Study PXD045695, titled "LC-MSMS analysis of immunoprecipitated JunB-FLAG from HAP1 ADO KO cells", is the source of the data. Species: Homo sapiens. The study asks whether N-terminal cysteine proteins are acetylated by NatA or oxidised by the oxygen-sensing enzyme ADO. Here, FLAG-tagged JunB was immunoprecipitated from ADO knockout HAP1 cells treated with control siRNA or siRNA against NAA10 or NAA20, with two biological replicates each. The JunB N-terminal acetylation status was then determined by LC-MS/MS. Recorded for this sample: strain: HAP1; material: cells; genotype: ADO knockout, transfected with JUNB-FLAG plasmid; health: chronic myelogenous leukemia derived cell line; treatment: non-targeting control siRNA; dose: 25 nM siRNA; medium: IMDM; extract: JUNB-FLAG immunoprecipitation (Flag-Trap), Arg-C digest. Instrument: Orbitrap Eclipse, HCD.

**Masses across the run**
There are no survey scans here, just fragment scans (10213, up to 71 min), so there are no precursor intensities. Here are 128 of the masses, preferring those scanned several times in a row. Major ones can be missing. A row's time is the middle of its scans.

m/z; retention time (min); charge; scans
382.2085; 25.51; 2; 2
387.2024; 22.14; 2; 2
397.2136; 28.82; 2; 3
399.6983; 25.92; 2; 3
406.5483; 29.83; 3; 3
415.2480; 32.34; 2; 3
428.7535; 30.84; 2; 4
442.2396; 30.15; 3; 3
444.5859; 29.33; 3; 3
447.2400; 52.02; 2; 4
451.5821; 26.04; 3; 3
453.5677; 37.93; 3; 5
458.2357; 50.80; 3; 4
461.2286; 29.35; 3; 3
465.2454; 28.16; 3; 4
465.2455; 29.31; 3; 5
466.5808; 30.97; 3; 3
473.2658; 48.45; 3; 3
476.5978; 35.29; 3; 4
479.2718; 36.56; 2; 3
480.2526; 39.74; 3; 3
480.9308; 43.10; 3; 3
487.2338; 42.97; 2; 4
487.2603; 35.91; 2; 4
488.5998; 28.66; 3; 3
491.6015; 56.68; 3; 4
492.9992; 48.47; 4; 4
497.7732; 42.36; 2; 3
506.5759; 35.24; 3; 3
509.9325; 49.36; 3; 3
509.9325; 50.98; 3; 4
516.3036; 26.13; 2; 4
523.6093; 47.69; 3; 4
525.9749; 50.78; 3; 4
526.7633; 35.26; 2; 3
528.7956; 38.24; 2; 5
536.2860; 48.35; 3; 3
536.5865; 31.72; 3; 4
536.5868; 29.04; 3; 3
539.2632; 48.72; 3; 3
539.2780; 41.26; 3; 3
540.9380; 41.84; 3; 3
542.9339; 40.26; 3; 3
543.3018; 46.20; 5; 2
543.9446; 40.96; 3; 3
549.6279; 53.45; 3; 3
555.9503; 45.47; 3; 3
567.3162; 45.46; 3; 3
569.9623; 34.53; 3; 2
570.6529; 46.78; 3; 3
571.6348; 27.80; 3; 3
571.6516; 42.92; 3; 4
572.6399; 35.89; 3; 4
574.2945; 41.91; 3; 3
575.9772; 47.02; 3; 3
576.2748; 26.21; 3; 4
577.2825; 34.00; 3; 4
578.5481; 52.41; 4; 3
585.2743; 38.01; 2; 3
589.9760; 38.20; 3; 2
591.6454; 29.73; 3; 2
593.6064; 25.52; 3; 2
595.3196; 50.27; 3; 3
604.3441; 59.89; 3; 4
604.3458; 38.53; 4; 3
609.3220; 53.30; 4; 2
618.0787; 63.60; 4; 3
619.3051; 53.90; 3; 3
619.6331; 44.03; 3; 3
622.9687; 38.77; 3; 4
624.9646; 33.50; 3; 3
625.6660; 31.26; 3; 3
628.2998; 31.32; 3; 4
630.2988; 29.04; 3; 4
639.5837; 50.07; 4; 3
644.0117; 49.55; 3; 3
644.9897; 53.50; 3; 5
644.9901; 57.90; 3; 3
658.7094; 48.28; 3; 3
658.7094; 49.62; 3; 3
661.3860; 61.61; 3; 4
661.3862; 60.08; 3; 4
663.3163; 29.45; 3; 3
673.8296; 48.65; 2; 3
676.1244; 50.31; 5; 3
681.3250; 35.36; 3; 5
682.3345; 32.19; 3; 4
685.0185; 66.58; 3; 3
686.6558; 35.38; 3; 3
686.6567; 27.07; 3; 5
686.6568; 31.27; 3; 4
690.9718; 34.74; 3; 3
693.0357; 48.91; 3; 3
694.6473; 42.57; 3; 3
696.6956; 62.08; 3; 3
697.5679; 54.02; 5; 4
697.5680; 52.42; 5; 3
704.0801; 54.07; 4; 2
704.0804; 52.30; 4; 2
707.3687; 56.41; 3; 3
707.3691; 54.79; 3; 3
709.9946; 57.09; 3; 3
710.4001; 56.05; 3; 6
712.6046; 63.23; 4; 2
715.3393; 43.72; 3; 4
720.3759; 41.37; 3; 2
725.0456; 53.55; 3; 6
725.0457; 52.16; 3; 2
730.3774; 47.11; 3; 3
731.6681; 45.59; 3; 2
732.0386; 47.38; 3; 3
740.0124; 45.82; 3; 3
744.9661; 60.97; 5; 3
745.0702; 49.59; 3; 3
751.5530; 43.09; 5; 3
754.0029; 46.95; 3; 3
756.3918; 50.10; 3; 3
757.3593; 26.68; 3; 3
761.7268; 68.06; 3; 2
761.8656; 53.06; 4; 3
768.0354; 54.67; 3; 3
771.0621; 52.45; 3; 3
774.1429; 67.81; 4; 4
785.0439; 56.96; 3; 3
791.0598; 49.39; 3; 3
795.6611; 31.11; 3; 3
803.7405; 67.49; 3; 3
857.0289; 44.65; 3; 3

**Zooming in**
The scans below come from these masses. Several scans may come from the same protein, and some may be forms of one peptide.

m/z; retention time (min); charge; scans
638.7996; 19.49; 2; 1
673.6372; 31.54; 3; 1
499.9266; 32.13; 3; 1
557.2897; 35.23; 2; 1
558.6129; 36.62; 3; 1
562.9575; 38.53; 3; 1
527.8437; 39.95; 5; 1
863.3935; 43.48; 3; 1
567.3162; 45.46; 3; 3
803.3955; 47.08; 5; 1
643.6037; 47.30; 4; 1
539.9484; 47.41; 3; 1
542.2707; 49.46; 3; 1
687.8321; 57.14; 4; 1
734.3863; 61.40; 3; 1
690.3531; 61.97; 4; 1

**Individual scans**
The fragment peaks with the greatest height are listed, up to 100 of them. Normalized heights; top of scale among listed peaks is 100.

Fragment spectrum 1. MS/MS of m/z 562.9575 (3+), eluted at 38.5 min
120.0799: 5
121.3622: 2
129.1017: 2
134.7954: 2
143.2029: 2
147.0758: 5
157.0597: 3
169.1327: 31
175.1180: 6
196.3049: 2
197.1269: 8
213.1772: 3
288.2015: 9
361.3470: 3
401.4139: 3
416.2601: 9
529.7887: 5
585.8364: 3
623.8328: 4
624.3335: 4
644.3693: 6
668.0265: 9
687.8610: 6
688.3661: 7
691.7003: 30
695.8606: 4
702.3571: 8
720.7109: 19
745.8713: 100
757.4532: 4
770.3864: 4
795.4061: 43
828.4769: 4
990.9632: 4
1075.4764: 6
Call: PVSC[Carbamidomethyl]SGRDALLDQIR
Estimated confidence: secure
Also possible: none close
Marked peaks: 175.1180 y1 +R, 288.2015 y2 +I, 416.2601 y3 +Q, 644.3693 y5 +LD, 757.4532 y6 +L, 702.3571 y12++, 745.8713 y13++ +S, 795.4061 y14++ +V, 197.1269 b2 +PV, 169.1327 a2

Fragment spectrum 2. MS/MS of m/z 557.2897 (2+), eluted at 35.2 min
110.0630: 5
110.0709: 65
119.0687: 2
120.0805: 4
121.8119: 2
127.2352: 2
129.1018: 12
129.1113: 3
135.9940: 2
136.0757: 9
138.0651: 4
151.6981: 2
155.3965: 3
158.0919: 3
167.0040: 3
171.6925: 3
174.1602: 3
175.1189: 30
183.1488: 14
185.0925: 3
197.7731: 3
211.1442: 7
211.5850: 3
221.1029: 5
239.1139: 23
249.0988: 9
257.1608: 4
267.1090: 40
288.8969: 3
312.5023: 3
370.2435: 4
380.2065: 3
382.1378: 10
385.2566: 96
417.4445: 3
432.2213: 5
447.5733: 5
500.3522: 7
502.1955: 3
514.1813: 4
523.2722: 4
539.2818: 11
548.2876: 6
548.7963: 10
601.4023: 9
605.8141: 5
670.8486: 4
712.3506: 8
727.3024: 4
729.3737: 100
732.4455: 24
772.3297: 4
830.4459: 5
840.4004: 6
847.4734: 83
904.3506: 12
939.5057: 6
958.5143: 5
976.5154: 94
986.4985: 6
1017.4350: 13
Call: HEDMTLLVR
Estimated confidence: secure
Also possible: none close
Marked peaks: 175.1189 y1 +R, 500.3522 y4 +LLV, 601.4023 y5 +T, 732.4455 y6 +M, 847.4734 y7 +D, 976.5154 y8 +E, 267.1090 b2 +HE, 382.1378 b3 +D, 727.3024 b6 +MTL, 840.4004 b7 +L, 158.0919 y1-NH3, 257.1608 y2-NH3, 370.2435 y3-NH3, 830.4459 y7-NH3, 958.5143 y8-H2O, 249.0988 b2-H2O, 239.1139 a2, 548.2876 parent-H2O++, 110.0709 H immonium

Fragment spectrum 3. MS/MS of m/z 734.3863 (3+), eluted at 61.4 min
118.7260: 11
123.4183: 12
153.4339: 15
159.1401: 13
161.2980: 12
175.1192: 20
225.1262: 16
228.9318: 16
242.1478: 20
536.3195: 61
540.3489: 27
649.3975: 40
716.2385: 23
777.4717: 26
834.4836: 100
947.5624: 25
Call: LQKGLPEEDEDLGQIFTIR
Estimated confidence: probable
Also possible: none close
Marked peaks: 175.1192 y1 +R, 536.3195 y4 +FTI, 649.3975 y5 +I, 777.4717 y6 +Q, 834.4836 y7 +G, 947.5624 y8 +L, 242.1478 b2 +LQ, 540.3489 b5 +KGL, 225.1262 b2-NH3

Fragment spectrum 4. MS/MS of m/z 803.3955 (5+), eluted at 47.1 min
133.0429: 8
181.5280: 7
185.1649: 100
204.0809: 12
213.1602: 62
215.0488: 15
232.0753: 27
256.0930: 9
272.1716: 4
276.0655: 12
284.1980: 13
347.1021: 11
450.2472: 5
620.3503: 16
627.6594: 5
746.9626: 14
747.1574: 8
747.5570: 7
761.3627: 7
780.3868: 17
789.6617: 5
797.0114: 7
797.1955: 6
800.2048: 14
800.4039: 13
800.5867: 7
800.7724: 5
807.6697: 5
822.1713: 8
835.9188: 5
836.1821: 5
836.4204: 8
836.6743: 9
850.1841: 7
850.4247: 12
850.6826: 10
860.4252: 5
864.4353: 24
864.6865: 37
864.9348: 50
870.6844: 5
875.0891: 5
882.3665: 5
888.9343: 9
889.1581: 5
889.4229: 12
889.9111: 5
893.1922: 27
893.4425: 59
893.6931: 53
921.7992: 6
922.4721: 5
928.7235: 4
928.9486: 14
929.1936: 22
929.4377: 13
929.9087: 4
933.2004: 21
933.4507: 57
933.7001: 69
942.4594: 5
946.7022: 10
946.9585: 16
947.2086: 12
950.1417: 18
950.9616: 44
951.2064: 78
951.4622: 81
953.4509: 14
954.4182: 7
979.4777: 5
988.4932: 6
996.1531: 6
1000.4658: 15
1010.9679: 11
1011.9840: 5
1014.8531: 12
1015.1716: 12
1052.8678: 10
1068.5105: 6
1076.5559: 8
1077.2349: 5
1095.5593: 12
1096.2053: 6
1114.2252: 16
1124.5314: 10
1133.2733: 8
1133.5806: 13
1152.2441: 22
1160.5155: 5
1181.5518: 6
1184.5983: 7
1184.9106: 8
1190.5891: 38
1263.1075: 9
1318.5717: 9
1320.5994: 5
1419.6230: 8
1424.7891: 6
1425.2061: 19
Call: VIAC[Carbamidomethyl]DGGGGALGHPKVYINLDKETKTGTC[Carbamidomethyl]GYC[Carbamidomethyl]GLQFR
Estimated confidence: secure
Also possible: none close
Marked peaks: 450.2472 y3 +QFR, 620.3503 y5 +GL, 780.3868 y6 +C[Carbamidomethyl], 1000.4658 y8 +GY, 1160.5155 y9 +C[Carbamidomethyl], 1318.5717 y11 +GT, 1419.6230 y12 +T, 953.4509 y16++, 1010.9679 y17++ +D, 1124.5314 y19++ +NL, 875.0891 y22+++ +VYI, 950.1417 y24+++ +PK, 1014.8531 y26+++ +GH, 1114.2252 y30+++, 1152.2441 y32+++ +GG, 1190.5891 y33+++ +D, 213.1602 b2 +VI, 284.1980 b3 +A, 988.4932 b20-NH3++, 185.1649 a2, 347.1021 internal AC[Carbamidomethyl]D, 133.0429 C(cam) immonium

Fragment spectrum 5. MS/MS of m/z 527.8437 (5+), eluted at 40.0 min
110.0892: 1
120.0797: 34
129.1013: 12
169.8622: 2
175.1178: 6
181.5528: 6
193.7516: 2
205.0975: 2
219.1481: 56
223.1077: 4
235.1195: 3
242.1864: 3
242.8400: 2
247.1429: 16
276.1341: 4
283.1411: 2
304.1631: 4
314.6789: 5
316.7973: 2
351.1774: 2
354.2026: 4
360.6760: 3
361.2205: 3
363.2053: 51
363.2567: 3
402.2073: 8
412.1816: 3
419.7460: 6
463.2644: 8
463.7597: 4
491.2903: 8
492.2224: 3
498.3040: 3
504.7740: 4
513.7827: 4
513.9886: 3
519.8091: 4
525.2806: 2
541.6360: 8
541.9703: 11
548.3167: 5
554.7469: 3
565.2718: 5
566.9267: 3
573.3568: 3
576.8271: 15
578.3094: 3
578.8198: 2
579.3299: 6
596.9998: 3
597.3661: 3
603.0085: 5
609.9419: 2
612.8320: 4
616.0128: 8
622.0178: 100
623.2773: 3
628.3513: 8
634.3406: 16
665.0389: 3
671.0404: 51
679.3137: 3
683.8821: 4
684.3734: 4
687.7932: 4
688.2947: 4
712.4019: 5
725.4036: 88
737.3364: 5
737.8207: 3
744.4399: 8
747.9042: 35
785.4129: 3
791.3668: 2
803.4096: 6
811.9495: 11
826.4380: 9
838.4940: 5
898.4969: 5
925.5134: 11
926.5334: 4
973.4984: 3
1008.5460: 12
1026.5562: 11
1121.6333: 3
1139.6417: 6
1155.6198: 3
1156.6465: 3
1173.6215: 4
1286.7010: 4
Call: VNHVDPEEEIVEHGAMEEREMR
Estimated confidence: probable
Also possible: none close
Marked peaks: 175.1178 y1 +R, 360.6760 y5++, 554.7469 y9++, 623.2773 y10++ +H, 687.7932 y11++ +E, 737.3364 y12++ +V, 351.1774 b3 +VNH, 565.2718 b5 +VD, 283.1411 b5++, 791.3668 b7 +PE, 688.2947 y11++ M+1

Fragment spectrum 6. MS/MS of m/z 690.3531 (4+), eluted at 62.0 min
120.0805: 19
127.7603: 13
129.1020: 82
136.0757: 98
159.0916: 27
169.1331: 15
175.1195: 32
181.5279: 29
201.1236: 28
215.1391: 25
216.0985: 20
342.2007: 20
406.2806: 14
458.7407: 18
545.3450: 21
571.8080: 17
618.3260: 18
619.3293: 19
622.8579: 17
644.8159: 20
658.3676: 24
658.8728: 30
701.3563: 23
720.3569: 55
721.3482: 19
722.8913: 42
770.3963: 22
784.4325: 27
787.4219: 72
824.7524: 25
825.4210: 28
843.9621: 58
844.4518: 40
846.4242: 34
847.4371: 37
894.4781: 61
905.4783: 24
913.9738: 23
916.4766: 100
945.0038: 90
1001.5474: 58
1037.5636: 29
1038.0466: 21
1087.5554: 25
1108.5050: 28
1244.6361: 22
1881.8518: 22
Call: QKEVNENFAIDLIAEQPVSEVETR
Estimated confidence: probable
Also possible: none close
Marked peaks: 175.1195 y1 +R, 720.3569 y6, 916.4766 y8 +PV, 458.7407 y8++, 1244.6361 y11 +AEQ, 644.8159 b11++, 701.3563 b12++ +L, 120.0805 b2-H2O++

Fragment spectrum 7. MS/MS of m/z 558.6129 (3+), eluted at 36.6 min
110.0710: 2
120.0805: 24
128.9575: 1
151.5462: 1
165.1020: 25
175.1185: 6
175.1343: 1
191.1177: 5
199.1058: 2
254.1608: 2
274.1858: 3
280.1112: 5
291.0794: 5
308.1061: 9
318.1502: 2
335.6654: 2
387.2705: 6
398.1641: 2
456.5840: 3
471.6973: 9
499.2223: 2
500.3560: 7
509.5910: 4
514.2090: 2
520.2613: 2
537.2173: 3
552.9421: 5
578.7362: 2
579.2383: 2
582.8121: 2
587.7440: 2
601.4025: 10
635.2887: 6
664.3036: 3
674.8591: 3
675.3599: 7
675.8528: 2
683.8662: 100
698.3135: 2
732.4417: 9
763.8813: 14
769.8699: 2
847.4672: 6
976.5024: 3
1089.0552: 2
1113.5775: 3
Relative to scan 2, the neutral mass is about 560.25 Da heavier. The peaks in common include that scan's y1, y4, y5, y6, y7 and y8.
Call: FC[Carbamidomethyl]PRHEDMTLLVR
Estimated confidence: secure
Also possible: none close
Marked peaks: 175.1185 y1 +R, 274.1858 y2 +V, 387.2705 y3 +L, 500.3560 y4 +L, 601.4025 y5 +T, 732.4417 y6 +M, 847.4672 y7 +D, 976.5024 y8 +E, 1113.5775 y9 +H, 683.8662 y11++ +PR, 763.8813 y12++ +C[Carbamidomethyl], 509.5910 y12+++, 308.1061 b2 +FC[Carbamidomethyl], 698.3135 b5 +PRH, 471.6973 b7++ +ED, 537.2173 b8++ +M, 587.7440 b9++ +T, 674.8591 y11-H2O++, 578.7362 b9-H2O++, 280.1112 a2, 552.9421 parent-NH3+++, 254.1608 internal PR, 520.2613 internal PRHE, 635.2887 internal PRHED, 110.0710 H immonium, 120.0805 F immonium, 579.2383 b9-H2O++ M+1

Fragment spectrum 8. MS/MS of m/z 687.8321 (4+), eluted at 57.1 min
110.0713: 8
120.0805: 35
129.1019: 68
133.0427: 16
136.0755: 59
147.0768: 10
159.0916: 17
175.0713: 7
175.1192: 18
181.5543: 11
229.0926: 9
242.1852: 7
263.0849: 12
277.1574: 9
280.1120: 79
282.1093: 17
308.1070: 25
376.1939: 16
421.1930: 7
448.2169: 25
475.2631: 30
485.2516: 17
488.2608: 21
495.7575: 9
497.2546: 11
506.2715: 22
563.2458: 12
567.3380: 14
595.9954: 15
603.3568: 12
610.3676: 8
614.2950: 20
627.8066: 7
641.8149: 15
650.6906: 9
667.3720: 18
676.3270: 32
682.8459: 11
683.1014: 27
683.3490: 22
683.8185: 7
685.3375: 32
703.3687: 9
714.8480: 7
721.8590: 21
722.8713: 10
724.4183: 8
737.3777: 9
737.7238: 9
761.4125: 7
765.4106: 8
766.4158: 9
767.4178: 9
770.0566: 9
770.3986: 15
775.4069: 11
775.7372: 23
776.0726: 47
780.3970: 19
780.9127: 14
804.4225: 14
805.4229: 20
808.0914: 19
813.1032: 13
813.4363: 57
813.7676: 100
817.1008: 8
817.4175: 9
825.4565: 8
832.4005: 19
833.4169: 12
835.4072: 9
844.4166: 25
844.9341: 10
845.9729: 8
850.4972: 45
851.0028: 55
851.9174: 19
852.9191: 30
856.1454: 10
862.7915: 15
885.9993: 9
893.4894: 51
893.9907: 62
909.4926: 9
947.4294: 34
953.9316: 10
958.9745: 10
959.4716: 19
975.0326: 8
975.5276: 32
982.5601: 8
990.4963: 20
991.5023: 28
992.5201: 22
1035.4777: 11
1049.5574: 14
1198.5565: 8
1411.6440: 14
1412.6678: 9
Call: PAHSLPPGEDGRVEPYVDFAEFYR
Estimated confidence: probable
Also possible: none close
Marked peaks: 175.1192 y1 +R, 485.2516 y3 +FY, 614.2950 y4 +E, 685.3375 y5 +A, 832.4005 y6 +F, 947.4294 y7 +D, 506.2715 b5, 721.8590 b14++, 851.9174 b16++ +PY, 958.9745 b18++ +VD, 488.2608 b5-H2O, 110.0713 H immonium, 120.0805 F immonium, 136.0755 Y immonium, 959.4716 b18++ M+1

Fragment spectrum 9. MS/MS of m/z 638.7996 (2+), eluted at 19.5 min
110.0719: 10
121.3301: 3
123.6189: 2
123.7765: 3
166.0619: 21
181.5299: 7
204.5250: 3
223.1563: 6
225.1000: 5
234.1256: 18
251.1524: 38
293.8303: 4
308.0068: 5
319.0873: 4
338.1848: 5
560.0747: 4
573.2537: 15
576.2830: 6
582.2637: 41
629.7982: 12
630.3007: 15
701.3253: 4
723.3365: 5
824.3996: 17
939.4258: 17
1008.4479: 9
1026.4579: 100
Call: IHSDTFASGGER
Estimated confidence: secure
Also possible: none close
Marked peaks: 576.2830 y6, 824.3996 y8 +TF, 939.4258 y9 +D, 1026.4579 y10 +S, 582.2637 y11++ +H, 251.1524 b2 +IH, 338.1848 b3 +S, 701.3253 b6 +DTF, 1008.4479 y10-H2O, 573.2537 y11-H2O++, 223.1563 a2, 629.7982 parent-H2O++, 225.1000 internal HS, 110.0719 H immonium, 630.3007 parent-H2O++ M+1

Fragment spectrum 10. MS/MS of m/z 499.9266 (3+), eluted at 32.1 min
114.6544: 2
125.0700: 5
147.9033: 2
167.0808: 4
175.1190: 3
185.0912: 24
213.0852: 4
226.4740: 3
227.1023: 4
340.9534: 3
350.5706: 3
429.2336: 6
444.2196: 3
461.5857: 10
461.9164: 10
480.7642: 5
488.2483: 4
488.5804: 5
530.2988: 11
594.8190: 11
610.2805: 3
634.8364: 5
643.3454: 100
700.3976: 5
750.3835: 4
Call: DPPEVSLREATQR
Estimated confidence: probable
Also possible: none close
Marked peaks: 175.1190 y1 +R, 480.7642 y8++, 530.2988 y9++ +V, 594.8190 y10++ +E, 643.3454 y11++ +P, 429.2336 y11+++, 461.5857 y12+++ +P, 213.0852 b2 +DP, 634.8364 y11-NH3++, 185.0912 a2, 227.1023 internal PE, 461.9164 y12+++ M+1

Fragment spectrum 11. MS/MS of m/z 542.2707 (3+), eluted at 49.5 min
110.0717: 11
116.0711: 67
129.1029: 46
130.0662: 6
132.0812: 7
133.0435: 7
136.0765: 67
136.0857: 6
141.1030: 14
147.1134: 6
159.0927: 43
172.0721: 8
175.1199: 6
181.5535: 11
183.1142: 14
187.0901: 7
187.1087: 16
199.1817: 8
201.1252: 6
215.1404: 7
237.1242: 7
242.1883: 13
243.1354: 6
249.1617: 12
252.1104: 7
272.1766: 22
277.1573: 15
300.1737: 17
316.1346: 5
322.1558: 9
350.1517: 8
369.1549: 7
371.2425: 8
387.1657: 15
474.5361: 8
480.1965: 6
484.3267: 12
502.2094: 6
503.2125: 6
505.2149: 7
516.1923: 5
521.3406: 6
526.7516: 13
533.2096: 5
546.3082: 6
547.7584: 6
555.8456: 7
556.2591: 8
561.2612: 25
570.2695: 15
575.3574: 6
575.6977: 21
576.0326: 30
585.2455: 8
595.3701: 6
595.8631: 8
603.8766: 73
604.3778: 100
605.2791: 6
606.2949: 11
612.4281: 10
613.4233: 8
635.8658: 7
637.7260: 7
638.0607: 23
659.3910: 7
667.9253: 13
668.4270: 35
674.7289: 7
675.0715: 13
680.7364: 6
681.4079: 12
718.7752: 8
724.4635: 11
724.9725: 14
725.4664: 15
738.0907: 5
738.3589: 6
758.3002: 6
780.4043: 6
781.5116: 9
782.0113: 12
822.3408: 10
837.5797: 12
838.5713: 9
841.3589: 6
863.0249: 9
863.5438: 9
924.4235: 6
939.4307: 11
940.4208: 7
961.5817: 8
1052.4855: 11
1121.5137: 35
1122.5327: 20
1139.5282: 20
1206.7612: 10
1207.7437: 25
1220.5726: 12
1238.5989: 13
Call: LWSVDHGEQSVVTAP
Estimated confidence: secure
Also possible: none close
Marked peaks: 116.0711 y1 +P, 187.1087 y2 +A, 300.1737 b2 +LW, 738.3589 b6, 924.4235 b8 +GE, 1052.4855 b9 +Q, 526.7516 b9++, 1139.5282 b10 +S, 570.2695 b10++, 1238.5989 b11 +V, 1122.5327 y11-NH3, 1121.5137 b10-H2O, 561.2612 b10-H2O++, 1220.5726 b11-H2O, 272.1766 a2, 110.0717 H immonium, 159.0927 W immonium

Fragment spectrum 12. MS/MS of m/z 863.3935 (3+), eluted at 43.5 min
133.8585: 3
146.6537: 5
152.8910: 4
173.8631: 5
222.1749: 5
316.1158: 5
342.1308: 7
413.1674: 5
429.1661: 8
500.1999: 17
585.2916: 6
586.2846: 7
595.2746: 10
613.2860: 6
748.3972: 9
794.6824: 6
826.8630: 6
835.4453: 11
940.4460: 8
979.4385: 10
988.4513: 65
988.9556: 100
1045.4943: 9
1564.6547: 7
Call: SPDEALPGGLSGC[Carbamidomethyl]SSGSGHSPYALER
Estimated confidence: uncertain
Also possible: none close
Marked peaks: 748.3972 y6, 835.4453 y7 +S, 1564.6547 y15, 988.4513 y20++, 429.1661 b4, 500.1999 b5 +A, 613.2860 b6 +L, 979.4385 y20-H2O++, 595.2746 b6-H2O, 585.2916 a6, 316.1158 internal DEA, 342.1308 internal PDE, 413.1674 internal PDEA, 988.9556 y20++ M+1

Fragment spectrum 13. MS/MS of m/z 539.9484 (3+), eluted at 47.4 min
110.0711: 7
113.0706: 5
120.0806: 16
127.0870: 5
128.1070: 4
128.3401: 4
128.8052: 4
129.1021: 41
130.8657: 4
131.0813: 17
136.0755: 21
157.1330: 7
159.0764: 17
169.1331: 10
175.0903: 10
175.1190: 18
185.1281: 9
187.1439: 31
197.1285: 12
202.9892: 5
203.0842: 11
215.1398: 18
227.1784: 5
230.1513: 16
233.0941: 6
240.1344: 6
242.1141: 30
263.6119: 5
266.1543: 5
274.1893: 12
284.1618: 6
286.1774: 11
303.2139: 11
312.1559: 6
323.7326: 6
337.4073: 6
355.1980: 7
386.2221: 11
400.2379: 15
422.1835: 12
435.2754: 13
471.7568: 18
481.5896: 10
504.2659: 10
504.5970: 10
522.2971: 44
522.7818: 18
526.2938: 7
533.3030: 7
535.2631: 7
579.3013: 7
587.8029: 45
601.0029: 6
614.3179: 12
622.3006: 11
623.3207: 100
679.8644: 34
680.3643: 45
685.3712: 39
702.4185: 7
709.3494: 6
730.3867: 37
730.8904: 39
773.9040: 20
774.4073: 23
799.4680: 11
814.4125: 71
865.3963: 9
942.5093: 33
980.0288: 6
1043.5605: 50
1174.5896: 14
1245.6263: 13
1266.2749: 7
Call: ASTLAMTKEYSFLR
Estimated confidence: secure
Also possible: none close
Marked peaks: 175.1190 y1 +R, 435.2754 y3 +FL, 522.2971 y4 +S, 685.3712 y5 +Y, 814.4125 y6 +E, 942.5093 y7 +K, 471.7568 y7++, 1043.5605 y8 +T, 1174.5896 y9 +M, 587.8029 y9++, 1245.6263 y10 +A, 623.3207 y10++, 679.8644 y11++ +L, 730.3867 y12++ +T, 773.9040 y13++ +S, 159.0764 b2 +AS, 614.3179 y10-H2O++, 242.1141 b3-H2O, 355.1980 b4-H2O, 131.0813 a2, 157.1330 internal LA-CO, 175.0903 internal AM-CO, 185.1281 internal LA, 187.1439 internal TL-CO, 197.1285 internal TL-H2O, 203.0842 internal AM, 215.1398 internal TL, 230.1513 internal TK, 233.0941 internal MT, 286.1774 internal TLA, 120.0806 F immonium, 136.0755 Y immonium, 680.3643 y11++ M+1, 730.8904 y12++ M+1, 774.4073 y13++ M+1

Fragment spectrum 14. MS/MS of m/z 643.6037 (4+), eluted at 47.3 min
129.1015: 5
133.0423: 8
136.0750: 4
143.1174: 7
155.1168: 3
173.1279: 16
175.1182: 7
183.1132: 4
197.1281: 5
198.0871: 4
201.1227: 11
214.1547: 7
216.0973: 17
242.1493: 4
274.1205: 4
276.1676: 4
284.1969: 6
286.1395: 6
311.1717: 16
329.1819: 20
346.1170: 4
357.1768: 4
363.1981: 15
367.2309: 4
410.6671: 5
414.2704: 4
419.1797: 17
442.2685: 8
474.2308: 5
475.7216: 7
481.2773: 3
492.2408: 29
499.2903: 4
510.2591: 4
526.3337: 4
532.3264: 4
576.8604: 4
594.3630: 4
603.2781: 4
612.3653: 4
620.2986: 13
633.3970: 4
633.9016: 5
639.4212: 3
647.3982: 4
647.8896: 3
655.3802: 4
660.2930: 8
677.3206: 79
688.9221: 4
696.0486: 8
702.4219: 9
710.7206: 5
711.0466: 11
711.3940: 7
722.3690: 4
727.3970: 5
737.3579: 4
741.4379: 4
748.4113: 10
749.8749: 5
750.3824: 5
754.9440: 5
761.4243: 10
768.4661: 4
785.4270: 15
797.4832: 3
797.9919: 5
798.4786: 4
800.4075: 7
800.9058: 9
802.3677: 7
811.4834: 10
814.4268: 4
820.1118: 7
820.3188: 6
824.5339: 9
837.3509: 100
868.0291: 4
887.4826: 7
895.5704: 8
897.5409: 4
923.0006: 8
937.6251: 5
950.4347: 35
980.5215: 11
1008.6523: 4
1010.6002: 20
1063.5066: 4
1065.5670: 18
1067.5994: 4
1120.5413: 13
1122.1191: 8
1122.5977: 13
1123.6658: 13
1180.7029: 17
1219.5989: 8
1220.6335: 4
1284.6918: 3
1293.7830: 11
Call: LSQLGLDAGKIKQVGIIC[Carbamidomethyl]GQESTR
Estimated confidence: secure
Also possible: none close
Marked peaks: 175.1182 y1 +R, 276.1676 y2 +T, 363.1981 y3 +S, 492.2408 y4 +E, 620.2986 y5 +Q, 677.3206 y6 +G, 837.3509 y7 +C[Carbamidomethyl], 419.1797 y7++, 950.4347 y8 +I, 475.7216 y8++, 1063.5066 y9 +I, 1120.5413 y10 +G, 1219.5989 y11 +V, 887.4826 y16++, 923.0006 y17++ +A, 980.5215 y18++ +D, 1065.5670 y20++ +GL, 710.7206 y20+++, 1122.1191 y21++ +L, 748.4113 y21+++, 820.1118 y23+++ +SQ, 201.1227 b2 +LS, 329.1819 b3 +Q, 442.2685 b4 +L, 499.2903 b5 +G, 612.3653 b6 +L, 727.3970 b7 +D, 754.9440 b15++, 811.4834 b16++ +I, 868.0291 b17++ +I, 474.2308 y4-H2O, 603.2781 y5-NH3, 660.2930 y6-NH3, 820.3188 y7-NH3, 410.6671 y7-NH3++, 1220.6335 y23-H2O++, 183.1132 b2-H2O, 311.1717 b3-H2O, 481.2773 b5-H2O, 594.3630 b6-H2O, 173.1279 a2, 414.2704 a4, 198.0871 internal SQ-H2O, 214.1547 internal QL-CO, 216.0973 internal SQ, 242.1493 internal QL, 274.1205 internal IC[Carbamidomethyl], 284.1969 internal LGL, 286.1395 internal GLD, 346.1170 internal C[Carbamidomethyl]GQ, 357.1768 internal GLDA, 133.0423 C(cam) immonium

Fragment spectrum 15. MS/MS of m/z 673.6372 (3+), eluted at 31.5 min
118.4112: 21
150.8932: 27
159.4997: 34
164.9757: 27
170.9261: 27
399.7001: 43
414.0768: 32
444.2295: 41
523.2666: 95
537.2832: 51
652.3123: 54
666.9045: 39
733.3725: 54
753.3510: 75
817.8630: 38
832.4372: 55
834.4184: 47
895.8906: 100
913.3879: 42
Call: GRFGEVTSASNC[Carbamidomethyl]TDFQSR
Estimated confidence: probable
Also possible: none close
Marked peaks: 537.2832 y4, 652.3123 y5 +D, 753.3510 y6 +T, 913.3879 y7 +C[Carbamidomethyl], 834.4184 b8, 444.2295 b9-H2O++

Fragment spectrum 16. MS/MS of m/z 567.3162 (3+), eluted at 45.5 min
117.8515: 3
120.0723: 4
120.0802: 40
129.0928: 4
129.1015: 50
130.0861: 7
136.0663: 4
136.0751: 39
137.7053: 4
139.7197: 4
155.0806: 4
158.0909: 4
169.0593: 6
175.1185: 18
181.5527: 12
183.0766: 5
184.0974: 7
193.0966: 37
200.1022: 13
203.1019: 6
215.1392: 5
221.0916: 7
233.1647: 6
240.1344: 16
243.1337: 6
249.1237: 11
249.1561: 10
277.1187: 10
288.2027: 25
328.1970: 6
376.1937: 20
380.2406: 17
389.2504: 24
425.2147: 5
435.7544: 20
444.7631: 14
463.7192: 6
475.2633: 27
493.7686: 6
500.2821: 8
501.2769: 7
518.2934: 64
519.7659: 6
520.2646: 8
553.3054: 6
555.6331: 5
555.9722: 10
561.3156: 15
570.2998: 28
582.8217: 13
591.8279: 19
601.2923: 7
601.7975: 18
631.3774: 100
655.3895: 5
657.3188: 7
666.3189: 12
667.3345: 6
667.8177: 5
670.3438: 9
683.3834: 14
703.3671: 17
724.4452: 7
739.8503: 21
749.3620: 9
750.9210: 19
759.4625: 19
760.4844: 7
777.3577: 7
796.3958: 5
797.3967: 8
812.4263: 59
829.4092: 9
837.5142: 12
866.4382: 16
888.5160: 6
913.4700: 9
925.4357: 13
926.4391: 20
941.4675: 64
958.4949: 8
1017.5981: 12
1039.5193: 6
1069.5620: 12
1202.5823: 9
Call: AQVRDLEEKLETLR
Estimated confidence: secure
Also possible: none close
Marked peaks: 175.1185 y1 +R, 288.2027 y2 +L, 389.2504 y3 +T, 518.2934 y4 +E, 631.3774 y5 +L, 380.2406 y6++ +K, 888.5160 y7 +E, 444.7631 y7++, 750.9210 y12++, 200.1022 b2 +AQ, 570.2998 b5 +VRD, 683.3834 b6 +L, 812.4263 b7 +E, 941.4675 b8 +E, 1069.5620 b9 +K, 591.8279 b10++ +L, 158.0909 y1-NH3, 500.2821 y4-H2O, 435.7544 y7-H2O++, 183.0766 b2-NH3, 582.8217 b10-H2O++, 655.3895 a6, 913.4700 a8, 561.3156 parent-H2O+++, 215.1392 internal TL, 243.1337 internal LE
Probable co-eluting peptide: GYFEYIEENKYSR [z=3] - 221.0916 b2, 425.2147 y3, 553.3054 y4, 796.3958 y6, 925.4357 y7

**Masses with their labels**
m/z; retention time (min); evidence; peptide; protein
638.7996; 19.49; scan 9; IHSDTFASGGER; TAB1
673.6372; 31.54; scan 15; GRFGEVTSASNC[Carbamidomethyl]TDFQSR; SARS2
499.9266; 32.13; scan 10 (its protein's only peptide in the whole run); DPPEVSLREATQR; FPGT (or a close relative) (rests on one peptide)
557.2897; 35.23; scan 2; HEDMTLLVR; TAB1
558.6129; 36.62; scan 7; FC[Carbamidomethyl]PRHEDMTLLVR; TAB1
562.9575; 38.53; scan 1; PVSC[Carbamidomethyl]SGRDALLDQIR; WASL
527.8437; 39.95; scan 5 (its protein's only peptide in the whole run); VNHVDPEEEIVEHGAMEEREMR; SPAG5 (rests on one peptide)
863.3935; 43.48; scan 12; SPDEALPGGLSGC[Carbamidomethyl]SSGSGHSPYALER (uncertain); PRRC2B, if the peptide is right
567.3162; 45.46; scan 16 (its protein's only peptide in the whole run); AQVRDLEEKLETLR; DCTN1 (rests on one peptide)
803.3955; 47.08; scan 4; VIAC[Carbamidomethyl]DGGGGALGHPKVYINLDKETKTGTC[Carbamidomethyl]GYC[Carbamidomethyl]GLQFR; NDUFS6
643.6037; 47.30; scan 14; LSQLGLDAGKIKQVGIIC[Carbamidomethyl]GQESTR; TAB1
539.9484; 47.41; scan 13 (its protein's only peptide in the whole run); ASTLAMTKEYSFLR; GOLGA3 (rests on one peptide)
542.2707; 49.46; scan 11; LWSVDHGEQSVVTAP; TAB1
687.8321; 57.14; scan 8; PAHSLPPGEDGRVEPYVDFAEFYR; TAB1
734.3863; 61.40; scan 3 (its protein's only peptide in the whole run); LQKGLPEEDEDLGQIFTIR; ZFHX3 (rests on one peptide)
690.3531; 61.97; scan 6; QKEVNENFAIDLIAEQPVSEVETR; NDUFS6

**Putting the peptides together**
- Scans 2, 7, 8, 9, 11 and 14: 6 peptides of TGF-beta-activated kinase 1 and MAP3K7-binding protein 1 (TAB1, Q15750). These scans cover residues 218-241, 337-348, 351-363 and 466-504 of its 504 residues.
- Scans 4 and 6: 2 peptides of NADH dehydrogenase [ubiquinone] iron-sulfur protein 6, mitochondrial (NDUFS6, O75380). These scans cover residues 60-120 of its 124 residues.